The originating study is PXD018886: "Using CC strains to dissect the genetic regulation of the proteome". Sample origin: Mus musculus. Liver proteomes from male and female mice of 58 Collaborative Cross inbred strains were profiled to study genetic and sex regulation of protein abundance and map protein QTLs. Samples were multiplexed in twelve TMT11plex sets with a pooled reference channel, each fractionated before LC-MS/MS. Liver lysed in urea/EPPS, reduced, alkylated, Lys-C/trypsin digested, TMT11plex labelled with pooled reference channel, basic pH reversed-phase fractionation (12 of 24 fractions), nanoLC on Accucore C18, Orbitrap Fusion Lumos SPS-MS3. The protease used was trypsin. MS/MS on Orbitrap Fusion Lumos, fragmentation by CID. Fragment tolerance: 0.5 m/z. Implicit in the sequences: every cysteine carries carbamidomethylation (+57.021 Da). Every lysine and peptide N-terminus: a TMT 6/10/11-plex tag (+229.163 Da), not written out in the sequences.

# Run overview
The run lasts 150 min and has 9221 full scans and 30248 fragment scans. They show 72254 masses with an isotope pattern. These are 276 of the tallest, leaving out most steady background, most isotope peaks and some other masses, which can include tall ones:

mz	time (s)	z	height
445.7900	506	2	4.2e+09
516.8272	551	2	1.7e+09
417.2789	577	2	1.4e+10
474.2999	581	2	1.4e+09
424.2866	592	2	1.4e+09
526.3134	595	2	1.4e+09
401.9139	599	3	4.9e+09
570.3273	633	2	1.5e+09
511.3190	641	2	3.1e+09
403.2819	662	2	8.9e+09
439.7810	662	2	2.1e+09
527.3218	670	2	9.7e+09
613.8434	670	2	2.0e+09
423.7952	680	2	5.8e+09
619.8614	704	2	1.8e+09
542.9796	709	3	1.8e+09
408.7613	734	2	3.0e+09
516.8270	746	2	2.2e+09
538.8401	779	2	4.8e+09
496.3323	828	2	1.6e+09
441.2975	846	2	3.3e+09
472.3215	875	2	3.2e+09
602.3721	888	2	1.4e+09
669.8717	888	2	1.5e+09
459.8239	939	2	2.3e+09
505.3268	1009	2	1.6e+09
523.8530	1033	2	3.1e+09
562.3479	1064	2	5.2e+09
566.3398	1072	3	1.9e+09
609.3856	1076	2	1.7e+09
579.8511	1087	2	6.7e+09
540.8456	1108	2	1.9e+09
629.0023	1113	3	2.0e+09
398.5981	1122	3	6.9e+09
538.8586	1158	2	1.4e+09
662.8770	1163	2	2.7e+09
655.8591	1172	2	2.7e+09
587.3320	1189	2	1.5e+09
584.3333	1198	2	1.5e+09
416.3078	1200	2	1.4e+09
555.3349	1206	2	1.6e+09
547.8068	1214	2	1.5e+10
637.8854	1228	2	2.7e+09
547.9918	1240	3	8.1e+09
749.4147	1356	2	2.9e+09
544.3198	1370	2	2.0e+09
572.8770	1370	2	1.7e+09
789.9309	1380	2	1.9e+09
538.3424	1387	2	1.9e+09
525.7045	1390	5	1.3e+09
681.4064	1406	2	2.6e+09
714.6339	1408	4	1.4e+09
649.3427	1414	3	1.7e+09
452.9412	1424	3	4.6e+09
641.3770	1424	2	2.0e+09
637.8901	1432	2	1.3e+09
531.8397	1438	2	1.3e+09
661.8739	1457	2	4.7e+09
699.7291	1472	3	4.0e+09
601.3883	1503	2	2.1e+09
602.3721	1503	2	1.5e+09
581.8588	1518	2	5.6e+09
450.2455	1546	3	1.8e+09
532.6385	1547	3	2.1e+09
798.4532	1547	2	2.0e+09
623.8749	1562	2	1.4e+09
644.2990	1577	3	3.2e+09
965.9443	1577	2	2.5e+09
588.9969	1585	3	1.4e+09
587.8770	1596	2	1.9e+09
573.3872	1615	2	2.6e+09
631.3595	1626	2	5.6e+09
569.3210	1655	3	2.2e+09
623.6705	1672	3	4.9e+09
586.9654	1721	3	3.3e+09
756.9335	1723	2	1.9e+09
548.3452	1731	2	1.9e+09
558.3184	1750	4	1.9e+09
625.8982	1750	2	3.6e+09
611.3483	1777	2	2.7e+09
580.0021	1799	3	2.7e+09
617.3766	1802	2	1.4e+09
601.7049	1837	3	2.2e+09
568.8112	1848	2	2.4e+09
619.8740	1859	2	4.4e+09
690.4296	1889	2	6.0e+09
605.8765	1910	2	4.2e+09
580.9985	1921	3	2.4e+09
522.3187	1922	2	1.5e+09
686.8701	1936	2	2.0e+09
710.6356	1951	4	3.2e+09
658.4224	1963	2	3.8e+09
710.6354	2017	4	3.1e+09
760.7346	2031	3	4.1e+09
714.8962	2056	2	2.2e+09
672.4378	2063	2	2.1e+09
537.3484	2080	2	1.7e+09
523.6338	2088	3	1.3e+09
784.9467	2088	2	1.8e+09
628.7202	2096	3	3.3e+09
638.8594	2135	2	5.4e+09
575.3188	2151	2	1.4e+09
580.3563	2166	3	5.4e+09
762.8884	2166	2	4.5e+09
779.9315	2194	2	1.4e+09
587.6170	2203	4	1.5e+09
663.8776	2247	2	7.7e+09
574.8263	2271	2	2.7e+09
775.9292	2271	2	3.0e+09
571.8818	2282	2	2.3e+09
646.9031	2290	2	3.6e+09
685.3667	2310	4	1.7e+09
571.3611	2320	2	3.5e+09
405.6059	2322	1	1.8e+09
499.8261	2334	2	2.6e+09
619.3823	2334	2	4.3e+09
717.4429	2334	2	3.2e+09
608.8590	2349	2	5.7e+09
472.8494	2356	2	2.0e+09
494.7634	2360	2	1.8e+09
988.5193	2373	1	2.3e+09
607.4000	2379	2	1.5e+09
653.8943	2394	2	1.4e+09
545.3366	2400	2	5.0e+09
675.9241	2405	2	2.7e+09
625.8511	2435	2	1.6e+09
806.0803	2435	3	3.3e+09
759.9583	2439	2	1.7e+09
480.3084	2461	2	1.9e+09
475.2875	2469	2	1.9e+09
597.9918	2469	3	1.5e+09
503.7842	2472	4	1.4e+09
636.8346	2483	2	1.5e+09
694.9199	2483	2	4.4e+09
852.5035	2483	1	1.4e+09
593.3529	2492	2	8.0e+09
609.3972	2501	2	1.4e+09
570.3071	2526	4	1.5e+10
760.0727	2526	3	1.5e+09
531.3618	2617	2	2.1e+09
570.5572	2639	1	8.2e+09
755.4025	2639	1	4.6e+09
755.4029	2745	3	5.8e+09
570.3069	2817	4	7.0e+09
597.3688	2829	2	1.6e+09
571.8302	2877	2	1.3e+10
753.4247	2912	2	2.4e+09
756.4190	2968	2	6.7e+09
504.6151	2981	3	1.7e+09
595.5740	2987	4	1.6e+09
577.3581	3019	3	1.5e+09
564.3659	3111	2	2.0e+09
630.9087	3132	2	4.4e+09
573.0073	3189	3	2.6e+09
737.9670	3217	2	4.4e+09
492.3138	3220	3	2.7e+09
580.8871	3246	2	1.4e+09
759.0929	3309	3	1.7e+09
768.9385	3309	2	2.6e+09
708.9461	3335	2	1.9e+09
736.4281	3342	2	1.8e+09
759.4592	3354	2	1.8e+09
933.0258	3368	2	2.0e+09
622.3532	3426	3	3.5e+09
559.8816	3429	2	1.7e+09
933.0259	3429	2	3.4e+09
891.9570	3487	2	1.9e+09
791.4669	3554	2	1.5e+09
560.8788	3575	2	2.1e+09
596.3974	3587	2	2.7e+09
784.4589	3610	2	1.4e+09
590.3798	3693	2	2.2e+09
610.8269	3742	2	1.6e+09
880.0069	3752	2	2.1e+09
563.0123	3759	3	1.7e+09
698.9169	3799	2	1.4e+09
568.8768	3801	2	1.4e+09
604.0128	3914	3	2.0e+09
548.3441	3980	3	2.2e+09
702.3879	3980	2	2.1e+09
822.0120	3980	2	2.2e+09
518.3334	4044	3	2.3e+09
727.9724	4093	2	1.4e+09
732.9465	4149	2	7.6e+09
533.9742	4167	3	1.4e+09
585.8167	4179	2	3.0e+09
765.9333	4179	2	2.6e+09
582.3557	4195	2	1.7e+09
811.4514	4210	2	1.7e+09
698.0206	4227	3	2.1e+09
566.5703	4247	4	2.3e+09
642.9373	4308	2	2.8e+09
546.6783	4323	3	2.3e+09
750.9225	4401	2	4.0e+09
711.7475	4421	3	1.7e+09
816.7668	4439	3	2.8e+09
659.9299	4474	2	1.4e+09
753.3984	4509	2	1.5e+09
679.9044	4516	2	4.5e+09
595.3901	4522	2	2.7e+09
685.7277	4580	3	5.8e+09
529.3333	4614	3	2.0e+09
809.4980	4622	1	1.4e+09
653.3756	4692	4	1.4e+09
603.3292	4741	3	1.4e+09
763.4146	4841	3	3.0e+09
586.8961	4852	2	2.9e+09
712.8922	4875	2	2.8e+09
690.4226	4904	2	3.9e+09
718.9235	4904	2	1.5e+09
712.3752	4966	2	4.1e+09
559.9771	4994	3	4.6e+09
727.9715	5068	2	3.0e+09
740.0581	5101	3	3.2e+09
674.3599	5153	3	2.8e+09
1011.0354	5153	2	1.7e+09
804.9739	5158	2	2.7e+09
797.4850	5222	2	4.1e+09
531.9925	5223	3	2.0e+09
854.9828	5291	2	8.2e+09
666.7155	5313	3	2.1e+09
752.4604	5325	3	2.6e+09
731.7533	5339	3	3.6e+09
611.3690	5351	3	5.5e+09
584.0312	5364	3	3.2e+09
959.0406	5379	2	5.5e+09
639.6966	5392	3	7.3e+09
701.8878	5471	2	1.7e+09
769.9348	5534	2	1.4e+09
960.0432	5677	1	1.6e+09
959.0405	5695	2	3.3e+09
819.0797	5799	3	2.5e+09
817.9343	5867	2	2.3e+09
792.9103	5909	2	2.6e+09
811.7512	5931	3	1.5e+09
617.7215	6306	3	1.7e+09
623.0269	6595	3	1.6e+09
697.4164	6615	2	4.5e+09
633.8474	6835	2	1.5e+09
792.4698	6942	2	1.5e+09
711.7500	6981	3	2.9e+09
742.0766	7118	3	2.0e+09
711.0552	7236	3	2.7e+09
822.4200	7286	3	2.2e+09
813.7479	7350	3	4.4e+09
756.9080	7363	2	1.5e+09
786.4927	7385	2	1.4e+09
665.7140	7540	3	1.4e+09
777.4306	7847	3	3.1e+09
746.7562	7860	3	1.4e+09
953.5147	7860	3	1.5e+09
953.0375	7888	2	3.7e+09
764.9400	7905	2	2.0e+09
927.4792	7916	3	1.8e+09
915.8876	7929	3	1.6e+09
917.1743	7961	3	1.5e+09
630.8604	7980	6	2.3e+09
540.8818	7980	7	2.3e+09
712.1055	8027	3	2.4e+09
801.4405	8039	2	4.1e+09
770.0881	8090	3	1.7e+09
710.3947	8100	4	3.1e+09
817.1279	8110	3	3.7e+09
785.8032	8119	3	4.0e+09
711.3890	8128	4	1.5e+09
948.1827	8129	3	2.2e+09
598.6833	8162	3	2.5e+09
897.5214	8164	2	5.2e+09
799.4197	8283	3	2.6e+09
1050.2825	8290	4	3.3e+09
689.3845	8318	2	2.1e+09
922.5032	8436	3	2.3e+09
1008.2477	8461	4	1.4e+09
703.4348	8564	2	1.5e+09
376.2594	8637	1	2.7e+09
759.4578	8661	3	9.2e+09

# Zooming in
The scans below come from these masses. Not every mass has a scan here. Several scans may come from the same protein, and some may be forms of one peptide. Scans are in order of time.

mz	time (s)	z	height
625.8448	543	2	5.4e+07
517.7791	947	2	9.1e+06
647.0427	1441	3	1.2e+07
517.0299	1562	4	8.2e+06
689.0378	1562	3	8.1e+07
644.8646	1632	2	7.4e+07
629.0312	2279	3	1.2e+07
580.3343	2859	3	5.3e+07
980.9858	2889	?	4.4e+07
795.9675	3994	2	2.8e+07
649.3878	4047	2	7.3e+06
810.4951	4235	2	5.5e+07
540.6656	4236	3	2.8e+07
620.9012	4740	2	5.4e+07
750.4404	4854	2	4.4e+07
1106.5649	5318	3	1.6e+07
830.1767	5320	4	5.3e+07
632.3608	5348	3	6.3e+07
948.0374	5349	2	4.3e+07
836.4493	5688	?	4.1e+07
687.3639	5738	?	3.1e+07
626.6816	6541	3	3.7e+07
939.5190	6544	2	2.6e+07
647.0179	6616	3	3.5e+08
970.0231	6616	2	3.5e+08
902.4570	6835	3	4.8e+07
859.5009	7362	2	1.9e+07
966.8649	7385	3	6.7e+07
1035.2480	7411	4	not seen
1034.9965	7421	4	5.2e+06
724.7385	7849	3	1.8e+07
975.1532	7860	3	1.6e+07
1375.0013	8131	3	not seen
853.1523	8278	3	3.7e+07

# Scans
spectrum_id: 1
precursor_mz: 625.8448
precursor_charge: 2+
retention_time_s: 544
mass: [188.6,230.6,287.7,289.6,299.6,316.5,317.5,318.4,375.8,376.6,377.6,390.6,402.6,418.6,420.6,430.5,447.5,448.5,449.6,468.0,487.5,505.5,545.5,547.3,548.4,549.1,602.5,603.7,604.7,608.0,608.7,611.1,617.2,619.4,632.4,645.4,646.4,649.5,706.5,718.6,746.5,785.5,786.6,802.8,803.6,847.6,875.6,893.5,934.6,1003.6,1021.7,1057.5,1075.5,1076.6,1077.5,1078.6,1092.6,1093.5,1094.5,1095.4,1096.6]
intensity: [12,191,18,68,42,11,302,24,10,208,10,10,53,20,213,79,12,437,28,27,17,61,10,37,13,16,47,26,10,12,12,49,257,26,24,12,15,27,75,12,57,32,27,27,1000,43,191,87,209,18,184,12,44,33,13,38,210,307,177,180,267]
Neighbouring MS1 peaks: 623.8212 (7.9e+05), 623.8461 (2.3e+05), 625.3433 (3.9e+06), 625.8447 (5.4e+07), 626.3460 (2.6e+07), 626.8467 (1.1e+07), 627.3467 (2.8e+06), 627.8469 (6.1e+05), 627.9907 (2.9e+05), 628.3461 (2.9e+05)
What each peak is: y1 (376.6), y2 (505.5), y3 (619.4), y4 (706.5), y5 (803.6), y5++ (402.6), y6 (934.6), y6++ (468.0), b1 (317.5), b2 (448.5), b4 (632.4), b5 (746.5), b6 (875.6), y3-NH3 (602.5), y5-H2O (785.5), b2-H2O (430.5), a1 (289.6), a2 (420.6), a6 (847.6), parent-H2O++ (617.2), y1 isotope (377.6), b2 isotope (449.6)
Likeliest peptide: SMPSNEK 0.99

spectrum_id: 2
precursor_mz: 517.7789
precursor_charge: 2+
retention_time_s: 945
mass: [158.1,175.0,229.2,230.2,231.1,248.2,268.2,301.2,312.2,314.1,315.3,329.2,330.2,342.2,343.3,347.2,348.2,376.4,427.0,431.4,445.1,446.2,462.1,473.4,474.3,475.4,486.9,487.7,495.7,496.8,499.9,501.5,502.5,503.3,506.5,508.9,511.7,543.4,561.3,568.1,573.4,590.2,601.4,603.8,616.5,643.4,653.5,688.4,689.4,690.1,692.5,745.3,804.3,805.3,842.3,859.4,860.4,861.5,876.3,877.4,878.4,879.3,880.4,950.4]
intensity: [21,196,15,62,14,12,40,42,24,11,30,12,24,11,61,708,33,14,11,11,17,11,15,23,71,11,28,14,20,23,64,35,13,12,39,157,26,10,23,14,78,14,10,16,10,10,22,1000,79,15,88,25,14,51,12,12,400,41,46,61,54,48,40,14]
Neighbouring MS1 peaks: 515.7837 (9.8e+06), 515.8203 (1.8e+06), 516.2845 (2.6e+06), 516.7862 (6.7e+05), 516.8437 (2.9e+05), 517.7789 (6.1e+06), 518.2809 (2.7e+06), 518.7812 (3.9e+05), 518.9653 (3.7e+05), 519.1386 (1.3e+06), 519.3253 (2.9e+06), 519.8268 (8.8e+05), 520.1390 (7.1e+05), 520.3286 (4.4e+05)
What each peak is: y1 (175.0), y3 (347.2), y5 (561.3), y6 (692.5), b1 (343.3), b2 (474.3), b3 (573.4), b4 (688.4), b5 (745.3), b6 (860.4), y1-NH3 (158.1), y3-NH3 (330.2), a1 (315.3), parent-H2O++ (508.9), b2 isotope (475.4), b4 isotope (689.4), b6 isotope (861.5)
Likeliest peptide: LMVDGDR 0.99

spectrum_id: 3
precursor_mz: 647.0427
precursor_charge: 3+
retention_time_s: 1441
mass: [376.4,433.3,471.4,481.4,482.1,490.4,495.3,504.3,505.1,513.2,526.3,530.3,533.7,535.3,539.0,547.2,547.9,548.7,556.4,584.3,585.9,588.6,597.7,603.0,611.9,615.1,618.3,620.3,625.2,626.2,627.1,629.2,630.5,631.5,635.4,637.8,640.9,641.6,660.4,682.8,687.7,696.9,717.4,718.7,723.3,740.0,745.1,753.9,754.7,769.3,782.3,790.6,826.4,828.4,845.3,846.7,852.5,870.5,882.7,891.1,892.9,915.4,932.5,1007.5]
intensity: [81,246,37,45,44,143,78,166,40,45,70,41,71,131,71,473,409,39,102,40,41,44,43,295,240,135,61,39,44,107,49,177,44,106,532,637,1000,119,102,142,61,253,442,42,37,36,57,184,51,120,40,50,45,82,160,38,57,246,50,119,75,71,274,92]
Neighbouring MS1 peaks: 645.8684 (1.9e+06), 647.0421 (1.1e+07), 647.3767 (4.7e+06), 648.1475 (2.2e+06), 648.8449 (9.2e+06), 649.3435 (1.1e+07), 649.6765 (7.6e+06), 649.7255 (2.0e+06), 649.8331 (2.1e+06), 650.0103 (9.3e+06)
What each peak is: y1 (376.4), y2 (433.3), y3 (547.2), y4 (660.4), y5 (717.4), y6 (845.3), y7 (932.5), y8++ (535.3), y9++ (585.9), y12+++ (490.4), b2 (471.4), b3 (584.3), b5 (769.3), b6 (870.5), b7 (1007.5), b7++ (504.3), b8++ (547.9), b9++ (611.9), b11++ (696.9), b12++ (753.9), b6-H2O (852.5), b9-H2O++ (603.0), b10-H2O++ (631.5), a3 (556.4)
Likeliest peptide: LQLGQTHSQGLNGK 0.99

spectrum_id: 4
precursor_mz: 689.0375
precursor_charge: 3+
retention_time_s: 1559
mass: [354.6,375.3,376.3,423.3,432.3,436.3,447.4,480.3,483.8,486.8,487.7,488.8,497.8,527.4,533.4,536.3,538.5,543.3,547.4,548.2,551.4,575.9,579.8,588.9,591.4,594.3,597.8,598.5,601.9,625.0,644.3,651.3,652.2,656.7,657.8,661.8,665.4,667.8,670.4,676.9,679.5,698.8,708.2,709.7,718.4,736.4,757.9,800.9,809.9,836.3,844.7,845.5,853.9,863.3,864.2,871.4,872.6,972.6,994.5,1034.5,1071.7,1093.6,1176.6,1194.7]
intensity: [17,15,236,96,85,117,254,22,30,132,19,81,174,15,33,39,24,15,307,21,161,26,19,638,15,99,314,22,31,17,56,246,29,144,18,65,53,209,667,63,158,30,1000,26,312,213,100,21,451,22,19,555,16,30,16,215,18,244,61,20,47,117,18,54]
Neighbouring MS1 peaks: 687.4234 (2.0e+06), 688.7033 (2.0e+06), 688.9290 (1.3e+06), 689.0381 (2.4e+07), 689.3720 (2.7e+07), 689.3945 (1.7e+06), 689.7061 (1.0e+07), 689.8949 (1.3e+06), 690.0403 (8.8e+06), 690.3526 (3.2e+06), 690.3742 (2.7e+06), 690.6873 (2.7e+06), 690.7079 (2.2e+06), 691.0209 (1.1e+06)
What each peak is: y1 (376.3), y2 (447.4), y3 (594.3), y4 (651.3), y6 (871.4), y6++ (436.3), y7 (972.6), y7++ (486.8), y8 (1071.7), y8++ (536.3), y9++ (601.9), y12++ (709.7), y13++ (757.9), b2 (480.3), b3 (551.4), b7 (863.3), b7++ (432.3), b8 (994.5), b8++ (497.8), b9 (1093.6), b9++ (547.4), b10 (1194.7), b10++ (597.8), b11++ (679.5), b13++ (736.4), b14++ (809.9), b15++ (845.5), b3-H2O (533.4), b8-H2O++ (488.8), b9-H2O++ (538.5), b10-H2O++ (588.9), b11-H2O++ (670.4), b12-H2O++ (698.8), b14-H2O++ (800.9), y5 or b12++ (708.2), y4 isotope (652.2), b7 isotope (864.2)
Likeliest peptide: HLAPGGTMVTYGGM[Oxidation]AK 0.99

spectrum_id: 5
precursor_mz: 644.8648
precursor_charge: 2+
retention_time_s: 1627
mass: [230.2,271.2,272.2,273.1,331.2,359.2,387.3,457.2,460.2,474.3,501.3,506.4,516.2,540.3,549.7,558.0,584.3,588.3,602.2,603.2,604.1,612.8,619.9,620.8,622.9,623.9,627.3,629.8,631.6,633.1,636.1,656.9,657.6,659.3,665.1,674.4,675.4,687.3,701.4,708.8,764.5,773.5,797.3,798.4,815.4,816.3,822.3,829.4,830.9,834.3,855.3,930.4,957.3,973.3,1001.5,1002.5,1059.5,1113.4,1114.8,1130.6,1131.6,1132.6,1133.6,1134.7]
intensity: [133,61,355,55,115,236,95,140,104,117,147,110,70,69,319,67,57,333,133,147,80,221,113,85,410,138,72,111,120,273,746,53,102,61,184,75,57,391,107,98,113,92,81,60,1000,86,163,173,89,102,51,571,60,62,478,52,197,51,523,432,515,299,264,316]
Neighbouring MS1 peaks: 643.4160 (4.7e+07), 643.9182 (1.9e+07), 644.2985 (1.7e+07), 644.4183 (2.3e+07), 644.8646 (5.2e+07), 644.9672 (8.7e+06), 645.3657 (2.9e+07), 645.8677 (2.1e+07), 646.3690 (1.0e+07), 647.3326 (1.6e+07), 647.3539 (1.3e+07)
What each peak is: y3 (474.3), y4 (602.2), y5 (701.4), y6 (829.4), y7 (930.4), b1 (359.2), b2 (460.2), b3 (588.3), b4 (687.3), b5 (815.4), b6 (1001.5), y2-NH3 (271.2), y3-NH3 (457.2), y4-H2O (584.3), b5-H2O (797.3), a1 (331.2), a4 (659.3), parent-H2O++ (636.1), b5 isotope (816.3), b6 isotope (1002.5)
Likeliest peptide: ETQVQWLR 0.99

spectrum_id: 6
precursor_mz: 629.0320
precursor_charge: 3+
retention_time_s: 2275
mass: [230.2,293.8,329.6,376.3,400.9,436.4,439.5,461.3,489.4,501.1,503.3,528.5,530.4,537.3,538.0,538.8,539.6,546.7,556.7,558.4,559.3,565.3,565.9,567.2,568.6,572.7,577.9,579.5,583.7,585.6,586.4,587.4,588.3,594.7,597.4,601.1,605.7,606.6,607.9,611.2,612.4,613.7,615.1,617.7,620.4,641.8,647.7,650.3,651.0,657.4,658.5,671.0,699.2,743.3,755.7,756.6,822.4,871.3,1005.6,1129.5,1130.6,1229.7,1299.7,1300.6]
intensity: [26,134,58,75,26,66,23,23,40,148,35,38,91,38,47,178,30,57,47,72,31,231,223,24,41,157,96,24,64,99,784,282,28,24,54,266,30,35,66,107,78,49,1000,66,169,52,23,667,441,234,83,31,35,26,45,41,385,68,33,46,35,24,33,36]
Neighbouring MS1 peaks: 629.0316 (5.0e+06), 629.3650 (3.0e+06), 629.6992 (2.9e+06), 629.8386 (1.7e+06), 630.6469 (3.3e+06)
What each peak is: y1 (376.3), y2 (489.4), y3 (586.4), y3++ (293.8), y4 (657.4), b3 (558.4), b7++ (400.9), b8++ (436.4), b9++ (501.1), b10 (1129.5), b10++ (565.3), b11++ (615.1), b12 (1299.7), b12++ (650.3), a3 (530.4), b3 isotope (559.3), y3 isotope (587.4), b10 isotope (1130.6)
Likeliest peptide: SQLAGGGAEEVAPLK 0.99

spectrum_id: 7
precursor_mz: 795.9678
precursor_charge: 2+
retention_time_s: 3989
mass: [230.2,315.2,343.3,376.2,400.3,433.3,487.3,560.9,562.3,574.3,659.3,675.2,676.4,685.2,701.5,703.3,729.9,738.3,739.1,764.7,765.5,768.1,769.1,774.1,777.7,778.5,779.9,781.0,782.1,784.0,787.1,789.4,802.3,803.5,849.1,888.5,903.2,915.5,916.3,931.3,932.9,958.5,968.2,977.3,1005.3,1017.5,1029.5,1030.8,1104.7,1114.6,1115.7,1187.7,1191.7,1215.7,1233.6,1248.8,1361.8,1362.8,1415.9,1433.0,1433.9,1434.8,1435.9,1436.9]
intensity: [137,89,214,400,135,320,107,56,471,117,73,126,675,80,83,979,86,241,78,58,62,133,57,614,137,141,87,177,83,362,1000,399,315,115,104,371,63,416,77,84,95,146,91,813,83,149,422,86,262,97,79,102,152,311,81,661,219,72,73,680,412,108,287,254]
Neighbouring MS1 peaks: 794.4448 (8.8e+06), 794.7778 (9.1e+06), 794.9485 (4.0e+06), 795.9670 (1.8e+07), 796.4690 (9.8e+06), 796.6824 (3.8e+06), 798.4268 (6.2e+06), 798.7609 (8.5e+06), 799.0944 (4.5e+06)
What each peak is: y1 (376.2), y2 (562.3), y3 (676.4), y4 (789.4), y5 (888.5), y6 (1017.5), y8 (1191.7), y9 (1248.8), b1 (343.3), b2 (400.3), b3 (487.3), b4 (574.3), b5 (703.3), b6 (802.3), b7 (915.5), b8 (1029.5), b9 (1215.7), y3-NH3 (659.3), a1 (315.2), parent-H2O++ (787.1), b7 isotope (916.3)
Likeliest peptide: LGSSEVINWK 0.99

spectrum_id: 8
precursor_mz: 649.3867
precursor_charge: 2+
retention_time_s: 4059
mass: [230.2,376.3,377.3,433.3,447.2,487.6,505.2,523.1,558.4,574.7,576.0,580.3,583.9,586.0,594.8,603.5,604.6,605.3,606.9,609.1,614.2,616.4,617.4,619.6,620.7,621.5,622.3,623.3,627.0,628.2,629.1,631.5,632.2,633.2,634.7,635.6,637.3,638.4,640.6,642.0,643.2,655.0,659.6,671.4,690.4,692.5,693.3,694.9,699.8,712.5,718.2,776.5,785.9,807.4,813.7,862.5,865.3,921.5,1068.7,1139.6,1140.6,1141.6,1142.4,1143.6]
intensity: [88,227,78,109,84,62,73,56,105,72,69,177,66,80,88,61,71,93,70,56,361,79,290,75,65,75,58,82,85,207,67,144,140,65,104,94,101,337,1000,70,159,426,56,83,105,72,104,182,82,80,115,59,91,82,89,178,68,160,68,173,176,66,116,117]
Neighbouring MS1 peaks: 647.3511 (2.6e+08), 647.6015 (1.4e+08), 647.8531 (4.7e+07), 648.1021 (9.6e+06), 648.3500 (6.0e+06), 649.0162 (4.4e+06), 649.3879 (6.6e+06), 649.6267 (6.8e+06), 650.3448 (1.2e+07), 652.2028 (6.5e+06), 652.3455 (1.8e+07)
What each peak is: y1 (376.3), y2 (433.3), y3 (580.3), y4 (693.3), y5 (807.4), y6 (921.5), b3 (605.3), parent-H2O++ (640.6)
Likeliest peptide: FNNLFGK 0.99

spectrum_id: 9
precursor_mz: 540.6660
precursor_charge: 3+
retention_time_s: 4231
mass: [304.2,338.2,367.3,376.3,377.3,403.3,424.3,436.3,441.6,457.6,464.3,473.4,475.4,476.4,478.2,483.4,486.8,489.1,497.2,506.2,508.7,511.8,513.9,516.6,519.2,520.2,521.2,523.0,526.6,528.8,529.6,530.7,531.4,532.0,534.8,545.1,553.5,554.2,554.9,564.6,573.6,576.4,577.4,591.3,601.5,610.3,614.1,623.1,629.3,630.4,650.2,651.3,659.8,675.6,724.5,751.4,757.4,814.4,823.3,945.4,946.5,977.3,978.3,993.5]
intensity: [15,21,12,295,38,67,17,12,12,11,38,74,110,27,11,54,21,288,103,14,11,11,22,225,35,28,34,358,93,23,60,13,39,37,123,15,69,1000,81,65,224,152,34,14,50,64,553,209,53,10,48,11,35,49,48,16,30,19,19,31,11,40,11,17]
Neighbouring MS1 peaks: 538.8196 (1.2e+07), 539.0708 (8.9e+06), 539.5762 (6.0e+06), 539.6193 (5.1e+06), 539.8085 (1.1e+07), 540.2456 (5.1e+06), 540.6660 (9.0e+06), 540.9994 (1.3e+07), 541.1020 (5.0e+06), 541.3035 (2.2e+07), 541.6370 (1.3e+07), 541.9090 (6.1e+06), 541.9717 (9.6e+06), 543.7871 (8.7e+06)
What each peak is: y1 (376.3), y2 (475.4), y3 (576.4), y4 (675.6), b7 (945.4), b7++ (473.4), b8++ (523.0), b9++ (573.6), b10++ (623.1), b10-H2O++ (614.1), parent-H2O+++ (534.8), y1 isotope (377.3), y2 isotope (476.4), y3 isotope (577.4), b7 isotope (946.5)
Likeliest peptide: LIAEGTMVTVK 0.95

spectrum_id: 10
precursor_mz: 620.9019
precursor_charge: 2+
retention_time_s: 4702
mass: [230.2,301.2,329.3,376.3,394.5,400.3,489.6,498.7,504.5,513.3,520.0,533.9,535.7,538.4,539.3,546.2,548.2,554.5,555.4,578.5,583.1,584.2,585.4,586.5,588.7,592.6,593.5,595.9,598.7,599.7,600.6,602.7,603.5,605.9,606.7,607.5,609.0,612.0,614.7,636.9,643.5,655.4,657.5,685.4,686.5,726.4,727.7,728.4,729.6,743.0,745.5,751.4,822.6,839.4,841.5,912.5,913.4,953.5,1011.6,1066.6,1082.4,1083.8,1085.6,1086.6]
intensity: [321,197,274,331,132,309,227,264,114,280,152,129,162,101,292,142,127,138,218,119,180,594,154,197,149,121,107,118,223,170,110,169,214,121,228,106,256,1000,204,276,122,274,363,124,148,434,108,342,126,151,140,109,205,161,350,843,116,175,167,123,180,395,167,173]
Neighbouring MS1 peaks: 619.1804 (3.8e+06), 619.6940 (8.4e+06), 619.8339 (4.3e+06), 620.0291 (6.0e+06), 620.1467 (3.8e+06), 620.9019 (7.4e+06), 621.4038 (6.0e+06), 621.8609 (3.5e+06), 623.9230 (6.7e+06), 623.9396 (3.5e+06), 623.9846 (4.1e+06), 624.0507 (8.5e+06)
What each peak is: y6 (657.5), y7 (728.4), y8 (841.5), y9 (912.5), b2 (400.3), b3 (513.3), b4 (584.2), b5 (655.4), b6 (726.4), b7 (839.4), b8 (953.5), b9 (1066.6), a1 (301.2), b1 or y6++ (329.3), parent-H2O++ (612.0), b4 isotope (585.4), y7 isotope (729.6), y9 isotope (913.4)
Likeliest peptide: VALAAALNLR 0.99

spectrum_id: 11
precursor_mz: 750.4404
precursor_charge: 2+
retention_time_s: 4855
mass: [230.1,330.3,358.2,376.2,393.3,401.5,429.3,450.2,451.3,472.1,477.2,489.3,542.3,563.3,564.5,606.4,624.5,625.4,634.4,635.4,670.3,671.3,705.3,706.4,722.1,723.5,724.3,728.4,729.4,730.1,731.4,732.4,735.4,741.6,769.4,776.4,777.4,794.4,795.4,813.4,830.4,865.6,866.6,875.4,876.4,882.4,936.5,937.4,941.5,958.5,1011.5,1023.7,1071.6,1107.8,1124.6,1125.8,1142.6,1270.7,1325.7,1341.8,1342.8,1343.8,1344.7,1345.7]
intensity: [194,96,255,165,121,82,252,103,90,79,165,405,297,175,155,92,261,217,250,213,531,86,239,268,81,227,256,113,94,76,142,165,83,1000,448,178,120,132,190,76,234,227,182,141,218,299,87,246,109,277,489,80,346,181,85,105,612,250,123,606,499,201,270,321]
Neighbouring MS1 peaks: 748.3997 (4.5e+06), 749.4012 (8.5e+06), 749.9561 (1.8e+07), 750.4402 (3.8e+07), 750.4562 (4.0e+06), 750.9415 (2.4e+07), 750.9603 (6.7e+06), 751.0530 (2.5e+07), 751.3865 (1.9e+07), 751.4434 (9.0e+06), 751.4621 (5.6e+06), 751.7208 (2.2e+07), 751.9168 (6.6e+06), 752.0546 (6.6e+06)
What each peak is: y4 (489.3), y6 (731.4), y7 (830.4), y8 (958.5), y9 (1071.6), y10 (1142.6), b1 (358.2), b2 (429.3), b3 (542.3), b4 (670.3), b5 (769.4), b6 (882.4), b7 (1011.5), b10 (1325.7), y4-NH3 (472.1), y7-NH3 (813.4), y8-NH3 (941.5), y10-H2O (1124.6), a1 (330.3), parent-H2O++ (741.6), b4 isotope (671.3)
Likeliest peptide: QALQVLENSLR 0.99

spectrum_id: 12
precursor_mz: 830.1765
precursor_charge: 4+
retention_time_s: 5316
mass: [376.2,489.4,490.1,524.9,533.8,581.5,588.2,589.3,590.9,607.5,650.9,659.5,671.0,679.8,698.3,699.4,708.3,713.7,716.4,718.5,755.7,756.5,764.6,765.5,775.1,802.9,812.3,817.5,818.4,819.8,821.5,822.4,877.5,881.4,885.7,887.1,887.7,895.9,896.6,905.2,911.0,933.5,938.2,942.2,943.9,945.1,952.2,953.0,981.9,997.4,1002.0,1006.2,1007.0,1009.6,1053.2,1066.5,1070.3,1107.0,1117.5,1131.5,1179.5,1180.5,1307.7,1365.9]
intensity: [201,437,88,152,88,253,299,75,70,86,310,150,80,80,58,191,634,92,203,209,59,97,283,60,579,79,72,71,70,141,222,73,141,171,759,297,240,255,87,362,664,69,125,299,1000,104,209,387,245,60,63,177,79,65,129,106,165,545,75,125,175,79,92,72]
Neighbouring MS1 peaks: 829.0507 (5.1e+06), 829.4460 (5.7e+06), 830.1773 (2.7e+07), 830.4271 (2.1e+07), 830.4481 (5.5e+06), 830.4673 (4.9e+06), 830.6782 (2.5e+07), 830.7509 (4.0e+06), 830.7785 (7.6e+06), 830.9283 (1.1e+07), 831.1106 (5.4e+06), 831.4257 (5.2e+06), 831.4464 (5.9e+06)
What each peak is: y1 (376.2), y2 (489.4), y3 (588.2), y4 (659.5), y8++ (607.5), y9++ (650.9), y11++ (764.6), y13++ (885.7), y14++ (942.2), y15++ (1006.2), y16++ (1070.3), y16+++ (713.7), b7 (1066.5), b8 (1179.5), b9 (1307.7), b10++ (718.5), b11++ (775.1), b13++ (895.9), b15++ (1009.6), b16++ (1053.2), b21++ (1365.9), y17-H2O++ (1117.5), b13-H2O++ (887.1), y3 isotope (589.3), b8 isotope (1180.5)
Likeliest peptide: NFSEEETLQQLNQLNSCHQEAVLK 0.99

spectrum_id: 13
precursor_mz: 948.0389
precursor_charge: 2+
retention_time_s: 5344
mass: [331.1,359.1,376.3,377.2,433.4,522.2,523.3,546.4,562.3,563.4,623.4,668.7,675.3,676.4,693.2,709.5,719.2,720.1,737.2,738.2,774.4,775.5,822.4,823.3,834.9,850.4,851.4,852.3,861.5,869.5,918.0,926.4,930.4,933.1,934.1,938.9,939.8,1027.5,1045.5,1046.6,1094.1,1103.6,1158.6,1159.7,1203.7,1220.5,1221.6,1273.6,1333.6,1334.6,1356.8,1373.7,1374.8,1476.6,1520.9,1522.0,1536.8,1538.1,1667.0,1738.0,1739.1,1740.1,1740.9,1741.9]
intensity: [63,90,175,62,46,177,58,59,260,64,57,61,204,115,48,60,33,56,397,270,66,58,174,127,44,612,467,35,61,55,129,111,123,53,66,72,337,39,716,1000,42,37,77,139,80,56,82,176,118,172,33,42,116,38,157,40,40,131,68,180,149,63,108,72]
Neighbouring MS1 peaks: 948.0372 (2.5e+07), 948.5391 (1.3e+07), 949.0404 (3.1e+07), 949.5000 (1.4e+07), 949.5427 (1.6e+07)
What each peak is: y1 (376.3), y2 (562.3), y3 (675.3), y4 (774.4), y5 (861.5), y7 (1045.5), y8 (1158.6), y10 (1373.7), y11 (1536.8), b1 (359.1), b2 (522.2), b3 (623.4), b4 (737.2), b5 (850.4), b9 (1220.5), b10 (1333.6), y7-H2O (1027.5), y10-NH3 (1356.8), b4-H2O (719.2), b4-NH3 (720.1), b8-H2O (1103.6), b9-NH3 (1203.7), a1 (331.1), a5 (822.4), b6-NH3 or y6-H2O (930.4), parent-H2O++ (938.9), parent-NH3++ (939.8), y1 isotope (377.2), y2 isotope (563.4), y3 isotope (676.4)
Likeliest peptide: EYTNLPSSVLWK 0.99

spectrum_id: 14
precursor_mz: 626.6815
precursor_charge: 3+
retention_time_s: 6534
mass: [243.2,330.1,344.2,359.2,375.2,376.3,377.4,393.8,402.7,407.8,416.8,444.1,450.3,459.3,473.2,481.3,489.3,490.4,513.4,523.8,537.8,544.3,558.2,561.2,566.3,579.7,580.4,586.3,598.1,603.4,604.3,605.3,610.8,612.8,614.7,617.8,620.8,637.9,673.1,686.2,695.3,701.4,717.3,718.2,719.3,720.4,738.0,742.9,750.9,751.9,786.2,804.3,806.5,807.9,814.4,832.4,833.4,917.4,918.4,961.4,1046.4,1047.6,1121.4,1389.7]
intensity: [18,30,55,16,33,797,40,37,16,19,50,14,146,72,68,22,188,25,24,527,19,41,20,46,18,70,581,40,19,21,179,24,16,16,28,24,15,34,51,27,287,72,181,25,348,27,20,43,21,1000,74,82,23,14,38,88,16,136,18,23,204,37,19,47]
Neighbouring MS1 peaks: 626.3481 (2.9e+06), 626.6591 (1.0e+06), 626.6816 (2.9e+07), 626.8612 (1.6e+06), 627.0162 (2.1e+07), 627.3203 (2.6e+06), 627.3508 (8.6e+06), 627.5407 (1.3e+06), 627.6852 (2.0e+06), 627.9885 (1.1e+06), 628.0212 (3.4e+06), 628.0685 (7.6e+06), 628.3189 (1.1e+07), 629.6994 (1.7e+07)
What each peak is: y1 (376.3), y2 (489.3), y3 (604.3), y4 (719.3), y5 (832.4), y5++ (416.8), y6 (961.4), y6++ (481.3), b4 (717.3), b5 (804.3), b6 (917.4), b6++ (459.3), b7 (1046.4), b7++ (523.8), b8++ (580.4), b10 (1389.7), b10++ (695.3), b11++ (751.9), y4-H2O (701.4), y5-H2O (814.4), b6-H2O++ (450.3), b10-H2O++ (686.2), b11-H2O++ (742.9), y1 isotope (377.4), y2 isotope (490.4), y3 isotope (605.3), b4 isotope (718.2), y4 isotope (720.4), y5 isotope (833.4), b6 isotope (918.4), b7 isotope (1047.6)
Likeliest peptide: DVCISLEIDDLK 0.99

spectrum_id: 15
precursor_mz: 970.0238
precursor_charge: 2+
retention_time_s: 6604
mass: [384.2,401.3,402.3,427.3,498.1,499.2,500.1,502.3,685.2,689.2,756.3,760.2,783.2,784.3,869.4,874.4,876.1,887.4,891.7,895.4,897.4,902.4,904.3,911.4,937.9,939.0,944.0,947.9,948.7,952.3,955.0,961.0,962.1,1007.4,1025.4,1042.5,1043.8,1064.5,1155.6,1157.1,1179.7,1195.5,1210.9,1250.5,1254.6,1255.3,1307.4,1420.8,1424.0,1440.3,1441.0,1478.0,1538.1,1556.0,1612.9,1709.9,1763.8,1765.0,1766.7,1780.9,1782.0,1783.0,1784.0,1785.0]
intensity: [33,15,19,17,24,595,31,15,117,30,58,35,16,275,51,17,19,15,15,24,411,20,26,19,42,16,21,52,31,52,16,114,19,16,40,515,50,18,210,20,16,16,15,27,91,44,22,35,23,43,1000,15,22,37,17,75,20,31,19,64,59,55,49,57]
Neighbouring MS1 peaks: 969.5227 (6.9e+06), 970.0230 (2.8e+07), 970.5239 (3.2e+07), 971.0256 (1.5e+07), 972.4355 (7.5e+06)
What each peak is: y6 (689.2), y7 (760.2), y10 (1042.5), y11 (1155.6), y12 (1254.6), y13 (1441.0), b2 (384.2), b3 (499.2), b4 (685.2), b5 (784.3), b6 (897.4), b10 (1250.5), b12 (1420.8), b15 (1765.0), y10-NH3 (1025.4), a5 (756.3), a6 (869.4), parent-H2O++ (961.0), b3 isotope (500.1)
Likeliest peptide: PGDWVIPANAGLGTWR 0.99

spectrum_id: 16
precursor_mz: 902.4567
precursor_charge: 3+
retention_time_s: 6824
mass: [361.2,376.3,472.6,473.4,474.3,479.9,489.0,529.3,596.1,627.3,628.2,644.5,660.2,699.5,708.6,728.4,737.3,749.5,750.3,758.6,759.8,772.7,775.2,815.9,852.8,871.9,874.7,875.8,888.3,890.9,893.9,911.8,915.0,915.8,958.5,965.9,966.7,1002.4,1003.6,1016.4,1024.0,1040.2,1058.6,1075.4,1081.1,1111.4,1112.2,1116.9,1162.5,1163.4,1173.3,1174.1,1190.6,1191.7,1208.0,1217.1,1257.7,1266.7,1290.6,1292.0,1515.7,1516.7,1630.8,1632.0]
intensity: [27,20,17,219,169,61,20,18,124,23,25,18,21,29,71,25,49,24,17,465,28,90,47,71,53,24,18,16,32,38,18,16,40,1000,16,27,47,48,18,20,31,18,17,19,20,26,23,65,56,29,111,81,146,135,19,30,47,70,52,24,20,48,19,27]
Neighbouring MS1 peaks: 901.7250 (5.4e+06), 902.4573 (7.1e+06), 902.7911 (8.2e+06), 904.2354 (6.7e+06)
What each peak is: y3 (361.2), y4 (474.3), y6 (660.2), y7 (775.2), y9 (1002.4), y10 (1162.5), y12 (1290.6), y14 (1515.7), y14++ (758.6), y15 (1630.8), y15++ (815.9), y17++ (915.8), b3 (627.3), b4 (728.4), b8 (1190.6), b8++ (596.1), b12++ (772.7), b15++ (965.9), b16++ (1024.0), b17++ (1081.1), b19++ (1173.3), y14-H2O++ (749.5), y9 isotope (1003.6), y10 isotope (1163.4), b8 isotope (1191.7)
Likeliest peptide: HFLTFTVDPQGACNLDDALSVR 0.99

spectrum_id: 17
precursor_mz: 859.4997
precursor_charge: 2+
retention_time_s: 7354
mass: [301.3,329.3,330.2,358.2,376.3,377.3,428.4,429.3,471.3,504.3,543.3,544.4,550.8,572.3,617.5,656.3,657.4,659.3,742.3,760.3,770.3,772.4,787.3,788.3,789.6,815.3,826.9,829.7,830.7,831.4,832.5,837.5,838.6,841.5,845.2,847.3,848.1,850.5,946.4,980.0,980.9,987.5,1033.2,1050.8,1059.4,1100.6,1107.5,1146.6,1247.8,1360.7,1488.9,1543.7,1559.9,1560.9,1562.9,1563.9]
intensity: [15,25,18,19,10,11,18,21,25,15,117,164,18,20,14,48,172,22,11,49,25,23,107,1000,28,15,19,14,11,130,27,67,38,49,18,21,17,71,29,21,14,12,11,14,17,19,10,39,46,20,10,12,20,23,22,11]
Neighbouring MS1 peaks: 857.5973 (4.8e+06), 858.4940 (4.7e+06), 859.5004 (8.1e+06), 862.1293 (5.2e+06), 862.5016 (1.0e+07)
What each peak is: y9 (946.4), y11 (1146.6), y12 (1247.8), y13 (1360.7), b3 (471.3), b4 (572.3), b5 (659.3), b6 (772.4), b9 (1100.6), y4-NH3 (429.3), a4 (544.4), parent-H2O++ (850.5)
Likeliest peptide: GALTSITNLATSLAR 0.90

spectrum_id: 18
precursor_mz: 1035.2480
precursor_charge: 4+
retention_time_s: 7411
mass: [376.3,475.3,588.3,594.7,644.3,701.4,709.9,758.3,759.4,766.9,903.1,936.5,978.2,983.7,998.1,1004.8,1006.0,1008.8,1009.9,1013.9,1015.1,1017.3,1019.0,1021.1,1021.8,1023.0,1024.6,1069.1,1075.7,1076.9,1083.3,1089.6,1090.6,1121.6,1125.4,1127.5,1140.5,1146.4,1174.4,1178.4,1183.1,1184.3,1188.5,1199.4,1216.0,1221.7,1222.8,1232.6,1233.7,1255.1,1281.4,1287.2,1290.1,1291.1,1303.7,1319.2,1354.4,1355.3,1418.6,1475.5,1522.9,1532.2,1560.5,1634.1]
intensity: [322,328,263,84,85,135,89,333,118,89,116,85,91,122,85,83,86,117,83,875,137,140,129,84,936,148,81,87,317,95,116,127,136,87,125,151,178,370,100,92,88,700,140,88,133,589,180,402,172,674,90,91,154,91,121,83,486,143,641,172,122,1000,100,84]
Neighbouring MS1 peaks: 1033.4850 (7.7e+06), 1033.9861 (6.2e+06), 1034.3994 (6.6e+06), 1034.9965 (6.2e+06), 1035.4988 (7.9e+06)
What each peak is: y1 (376.3), y2 (475.3), y3 (588.3), y4 (701.4), y5 (758.3), y8 (1075.7), y22++ (1303.7), b9 (1188.5), b11 (1418.6), b18++ (1125.4), b19++ (1183.1), b20++ (1232.6), b21++ (1290.1), b23++ (1354.4), b28++ (1634.1), b19-NH3++ or b19-H2O++ (1174.4), y25++ or b25++ (1475.5), y5 isotope (759.4)
Likeliest peptide: DADCAPEEAVMIGDDCRDDVDGAQNIGM[Oxidation]LGILVK with an M+1 precursor 0.95

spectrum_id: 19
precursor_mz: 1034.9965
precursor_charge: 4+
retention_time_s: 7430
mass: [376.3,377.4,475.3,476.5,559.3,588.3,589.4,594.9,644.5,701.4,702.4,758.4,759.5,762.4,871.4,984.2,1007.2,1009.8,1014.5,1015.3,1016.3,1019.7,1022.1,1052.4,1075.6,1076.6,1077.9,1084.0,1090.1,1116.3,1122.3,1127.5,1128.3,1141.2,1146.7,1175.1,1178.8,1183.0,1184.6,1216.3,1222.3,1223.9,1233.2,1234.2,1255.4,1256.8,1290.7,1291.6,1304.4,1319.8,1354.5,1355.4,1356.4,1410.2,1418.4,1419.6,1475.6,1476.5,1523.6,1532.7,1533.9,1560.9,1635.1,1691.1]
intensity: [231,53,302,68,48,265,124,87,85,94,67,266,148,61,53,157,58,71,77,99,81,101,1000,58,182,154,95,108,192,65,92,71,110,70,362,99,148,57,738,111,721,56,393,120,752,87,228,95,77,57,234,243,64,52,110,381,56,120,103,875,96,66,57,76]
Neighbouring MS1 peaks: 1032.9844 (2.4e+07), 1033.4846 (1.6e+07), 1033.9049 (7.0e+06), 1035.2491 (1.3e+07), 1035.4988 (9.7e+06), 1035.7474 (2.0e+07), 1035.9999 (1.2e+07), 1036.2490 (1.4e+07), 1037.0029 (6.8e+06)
What each peak is: y1 (376.3), y2 (475.3), y3 (588.3), y4 (701.4), y5 (758.4), y6 (871.4), y8 (1075.6), y25+++ (984.2), b5 (762.4), b8++ (559.3), b11 (1418.4), b19++ (1183.0), b23++ (1354.5), b18-H2O++ (1116.3), y9++ or b9++ (594.9), y1 isotope (377.4), y2 isotope (476.5), y3 isotope (589.4), y5 isotope (759.5), y8 isotope (1076.6)
Likeliest peptide: DADCAPEEAVMIGDDCRDDVDGAQNIGM[Oxidation]LGILVK 0.90

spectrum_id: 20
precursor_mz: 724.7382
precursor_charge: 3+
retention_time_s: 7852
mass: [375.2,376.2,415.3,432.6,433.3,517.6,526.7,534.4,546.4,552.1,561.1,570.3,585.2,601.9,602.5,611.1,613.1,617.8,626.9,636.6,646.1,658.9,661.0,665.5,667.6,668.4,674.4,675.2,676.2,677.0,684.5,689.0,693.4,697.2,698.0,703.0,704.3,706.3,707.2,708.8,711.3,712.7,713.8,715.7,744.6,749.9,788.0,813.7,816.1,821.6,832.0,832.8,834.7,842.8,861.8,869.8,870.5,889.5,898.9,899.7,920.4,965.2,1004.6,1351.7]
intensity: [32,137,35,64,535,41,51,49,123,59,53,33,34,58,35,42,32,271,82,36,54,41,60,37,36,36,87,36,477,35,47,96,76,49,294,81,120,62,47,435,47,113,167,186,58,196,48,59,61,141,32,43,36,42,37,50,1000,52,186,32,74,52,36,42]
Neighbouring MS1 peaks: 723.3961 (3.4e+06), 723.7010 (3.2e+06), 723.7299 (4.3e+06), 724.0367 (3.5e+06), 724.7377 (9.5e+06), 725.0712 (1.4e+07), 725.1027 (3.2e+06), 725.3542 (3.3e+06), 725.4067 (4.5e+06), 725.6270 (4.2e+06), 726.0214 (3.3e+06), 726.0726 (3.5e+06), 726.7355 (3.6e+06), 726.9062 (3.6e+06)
What each peak is: y1 (376.2), y2 (433.3), y3 (546.4), y4 (674.4), y5 (821.6), y6 (920.4), y10++ (661.0), y11++ (711.3), b9++ (570.3), b10++ (626.9), b11 (1351.7), b11++ (676.2), b12++ (749.9), b14++ (870.5), b15++ (898.9), y2-H2O (415.3), b10-H2O++ (617.8), y4 isotope (675.2)
Likeliest peptide: STAM[Oxidation]DTLSSLVFQLGK 0.99

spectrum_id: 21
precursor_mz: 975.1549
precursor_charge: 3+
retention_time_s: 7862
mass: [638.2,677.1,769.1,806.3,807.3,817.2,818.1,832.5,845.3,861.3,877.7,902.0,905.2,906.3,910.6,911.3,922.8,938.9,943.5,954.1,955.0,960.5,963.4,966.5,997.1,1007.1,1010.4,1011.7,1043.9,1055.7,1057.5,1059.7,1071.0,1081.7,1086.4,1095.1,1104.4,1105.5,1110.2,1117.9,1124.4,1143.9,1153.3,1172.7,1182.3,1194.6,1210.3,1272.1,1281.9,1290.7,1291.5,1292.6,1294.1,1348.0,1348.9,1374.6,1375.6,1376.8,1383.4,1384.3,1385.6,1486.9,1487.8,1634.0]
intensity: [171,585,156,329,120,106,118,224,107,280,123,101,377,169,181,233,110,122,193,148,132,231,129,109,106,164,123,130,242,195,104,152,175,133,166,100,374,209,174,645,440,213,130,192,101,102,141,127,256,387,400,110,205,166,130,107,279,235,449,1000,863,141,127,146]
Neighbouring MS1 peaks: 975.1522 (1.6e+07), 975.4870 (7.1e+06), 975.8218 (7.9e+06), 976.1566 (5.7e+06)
What each peak is: y5 (638.2), y9 (1385.6), y10 (1486.9), y11 (1634.0), y11++ (817.2), y12++ (910.6), y14++ (1010.4), y15++ (1059.7), y16++ (1124.4), y18++ (1210.3), b4 (677.1), b5 (806.3), b6 (905.2), b8 (1104.4), b15++ (1143.9), b8-H2O (1086.4), b5 isotope (807.3), b6 isotope (906.3), b8 isotope (1105.5), y10 isotope (1487.8)
Likeliest peptide: DCGDEVAQWFTNYLKTQAYR 0.99

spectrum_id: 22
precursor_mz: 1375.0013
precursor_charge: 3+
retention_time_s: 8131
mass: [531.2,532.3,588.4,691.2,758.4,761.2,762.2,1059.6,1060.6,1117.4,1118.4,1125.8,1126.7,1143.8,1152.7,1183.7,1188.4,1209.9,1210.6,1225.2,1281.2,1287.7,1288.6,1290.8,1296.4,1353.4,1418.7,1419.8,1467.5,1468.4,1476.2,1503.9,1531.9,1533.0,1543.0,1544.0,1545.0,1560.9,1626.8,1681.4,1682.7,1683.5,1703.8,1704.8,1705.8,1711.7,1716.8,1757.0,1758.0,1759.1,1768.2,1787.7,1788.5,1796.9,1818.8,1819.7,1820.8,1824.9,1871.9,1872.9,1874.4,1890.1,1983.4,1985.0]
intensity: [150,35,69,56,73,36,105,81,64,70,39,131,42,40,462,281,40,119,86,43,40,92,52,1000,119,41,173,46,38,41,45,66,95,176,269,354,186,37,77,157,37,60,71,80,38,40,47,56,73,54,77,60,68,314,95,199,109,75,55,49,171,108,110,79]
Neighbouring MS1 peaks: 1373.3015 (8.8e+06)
What each peak is: y3 (588.4), y5 (758.4), y8 (1059.6), y13 (1543.0), y15 (1757.0), y16 (1871.9), y20++ (1209.9), y25++ (1467.5), b3 (531.2), b4 (691.2), b5 (762.2), b8 (1117.4), b9 (1188.4), b10 (1287.7), b11 (1418.7), b14 (1703.8), b15 (1818.8), b18++ (1125.8), b21-H2O++ (1281.2), b26++ or b12 (1531.9), b3 isotope (532.3), y8 isotope (1060.6), b8 isotope (1118.4), b10 isotope (1288.6), b11 isotope (1419.8), b14 isotope (1704.8), y15 isotope (1758.0), y16 isotope (1872.9)
Likeliest peptide: DADCAPEEAVMIGDDCRDDVDGAQNIGMLGILVK with an M+2 precursor 0.60; DADCAPEEAVMIGDDCRDDVDGAQN[Deamidated]IGMLGILVK with an M+1 precursor 0.25; DADCAPEEAVMIGDDCRDDVDGAQ[Deamidated]NIGMLGILVK with an M+1 precursor 0.10

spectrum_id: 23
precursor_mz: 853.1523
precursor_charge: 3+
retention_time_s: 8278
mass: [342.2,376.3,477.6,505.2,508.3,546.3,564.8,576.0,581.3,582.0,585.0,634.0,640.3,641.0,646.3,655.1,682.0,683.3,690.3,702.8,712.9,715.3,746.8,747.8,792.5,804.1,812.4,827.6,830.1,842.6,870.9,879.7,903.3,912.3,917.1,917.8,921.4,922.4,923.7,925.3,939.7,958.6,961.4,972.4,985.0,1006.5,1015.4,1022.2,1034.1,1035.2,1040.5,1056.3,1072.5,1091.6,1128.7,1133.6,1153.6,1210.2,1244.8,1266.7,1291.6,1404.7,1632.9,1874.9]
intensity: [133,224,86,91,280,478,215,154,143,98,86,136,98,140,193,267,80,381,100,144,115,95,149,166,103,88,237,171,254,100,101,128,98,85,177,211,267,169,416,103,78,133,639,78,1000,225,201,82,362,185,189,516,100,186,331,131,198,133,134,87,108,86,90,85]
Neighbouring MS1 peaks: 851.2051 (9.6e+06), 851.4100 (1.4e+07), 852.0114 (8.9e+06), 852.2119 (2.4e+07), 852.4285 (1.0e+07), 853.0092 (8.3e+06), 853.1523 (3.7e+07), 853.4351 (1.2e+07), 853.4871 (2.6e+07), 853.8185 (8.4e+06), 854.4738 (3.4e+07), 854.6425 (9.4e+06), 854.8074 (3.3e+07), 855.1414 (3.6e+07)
What each peak is: y1 (376.3), y3 (546.3), y4 (683.3), y4++ (342.2), y5 (812.4), y7 (1040.5), y8 (1153.6), y9 (1266.7), y9++ (634.0), y10+++ (477.6), y15++ (1022.2), y15+++ (682.0), y16++ (1072.5), b6 (958.6), b7 (1015.4), b8++ (564.8), b9 (1291.6), b9++ (646.3), b10 (1404.7), b10++ (702.8), b12 (1632.9), b14 (1874.9), b15++ (1006.5), b17++ (1091.6), y10++ or y16+++ (715.3), b8 or y17++ (1128.7)
Likeliest peptide: AITWEQGLYILDLEHGLK 0.99

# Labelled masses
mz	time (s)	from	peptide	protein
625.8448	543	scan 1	SMPSNEK	Lman1
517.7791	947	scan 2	LMVDGDR	Pls3
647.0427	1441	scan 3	LQLGQTHSQGLNGK	Helz2
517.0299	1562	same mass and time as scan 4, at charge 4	HLAPGGTMVTYGGM[Oxidation]AK	Mecr
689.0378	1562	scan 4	HLAPGGTMVTYGGM[Oxidation]AK	Mecr
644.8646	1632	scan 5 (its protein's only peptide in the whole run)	ETQVQWLR	Etnk2 (rests on one peptide)
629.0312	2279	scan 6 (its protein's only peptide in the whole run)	SQLAGGGAEEVAPLK	Khnyn (rests on one peptide)
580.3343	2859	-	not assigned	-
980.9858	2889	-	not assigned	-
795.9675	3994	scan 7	LGSSEVINWK	Keg1
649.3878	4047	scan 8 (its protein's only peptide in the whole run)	FNNLFGK	Adgrf5 (rests on one peptide)
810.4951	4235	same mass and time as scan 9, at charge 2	LIAEGTMVTVK	Helz2
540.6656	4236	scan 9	LIAEGTMVTVK	Helz2
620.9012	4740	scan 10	VALAAALNLR	Mvk
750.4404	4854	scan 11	QALQVLENSLR	Keg1
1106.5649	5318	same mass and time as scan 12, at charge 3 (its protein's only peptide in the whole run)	NFSEEETLQQLNQLNSCHQEAVLK	Commd8 (rests on one peptide)
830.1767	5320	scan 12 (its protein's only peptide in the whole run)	NFSEEETLQQLNQLNSCHQEAVLK	Commd8 (rests on one peptide)
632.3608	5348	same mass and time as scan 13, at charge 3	EYTNLPSSVLWK	Helz2
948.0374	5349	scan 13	EYTNLPSSVLWK	Helz2
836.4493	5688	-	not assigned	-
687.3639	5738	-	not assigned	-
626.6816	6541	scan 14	DVCISLEIDDLK	Eif3j1 (or a close relative)
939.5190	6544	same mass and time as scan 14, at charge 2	DVCISLEIDDLK	Eif3j1 (or a close relative)
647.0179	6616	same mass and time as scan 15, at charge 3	PGDWVIPANAGLGTWR	Mecr
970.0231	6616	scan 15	PGDWVIPANAGLGTWR	Mecr
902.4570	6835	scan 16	HFLTFTVDPQGACNLDDALSVR	Helz2
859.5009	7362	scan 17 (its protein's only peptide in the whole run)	GALTSITNLATSLAR	Vps13b (rests on one peptide)
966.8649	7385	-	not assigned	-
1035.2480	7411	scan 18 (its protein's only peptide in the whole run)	DADCAPEEAVMIGDDCRDDVDGAQNIGM[Oxidation]LGILVK with an M+1 precursor	Hdhd2 (rests on one peptide)
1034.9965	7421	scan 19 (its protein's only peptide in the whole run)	DADCAPEEAVMIGDDCRDDVDGAQNIGM[Oxidation]LGILVK	Hdhd2 (rests on one peptide)
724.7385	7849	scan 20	STAM[Oxidation]DTLSSLVFQLGK	Mtor
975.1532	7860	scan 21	DCGDEVAQWFTNYLKTQAYR	Mtarc2
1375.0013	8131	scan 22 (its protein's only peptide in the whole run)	DADCAPEEAVMIGDDCRDDVDGAQNIGMLGILVK with an M+2 precursor (uncertain)	Hdhd2 (rests on one peptide)
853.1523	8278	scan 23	AITWEQGLYILDLEHGLK	Helz2

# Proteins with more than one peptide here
- Scans 3, 9, 13, 16 and 23: 5 peptides of 3'-5' exoribonuclease HELZ2 (Helz2, E9QAM5). These scans cover residues 515-528, 1231-1241, 1339-1350, 1523-1540 and 1572-1593 of its 2947 residues.
- Scans 4 and 15: 2 peptides of Enoyl-[acyl-carrier-protein] reductase, mitochondrial (Mecr, Q9DCS3). These scans cover residues 124-139 and 275-290 of its 373 residues.
- Scans 7 and 11: 2 peptides of Glycine N-acyltransferase-like protein Keg1 (Keg1, Q9DCY0). These scans cover residues 8-18 and 89-98 of its 295 residues.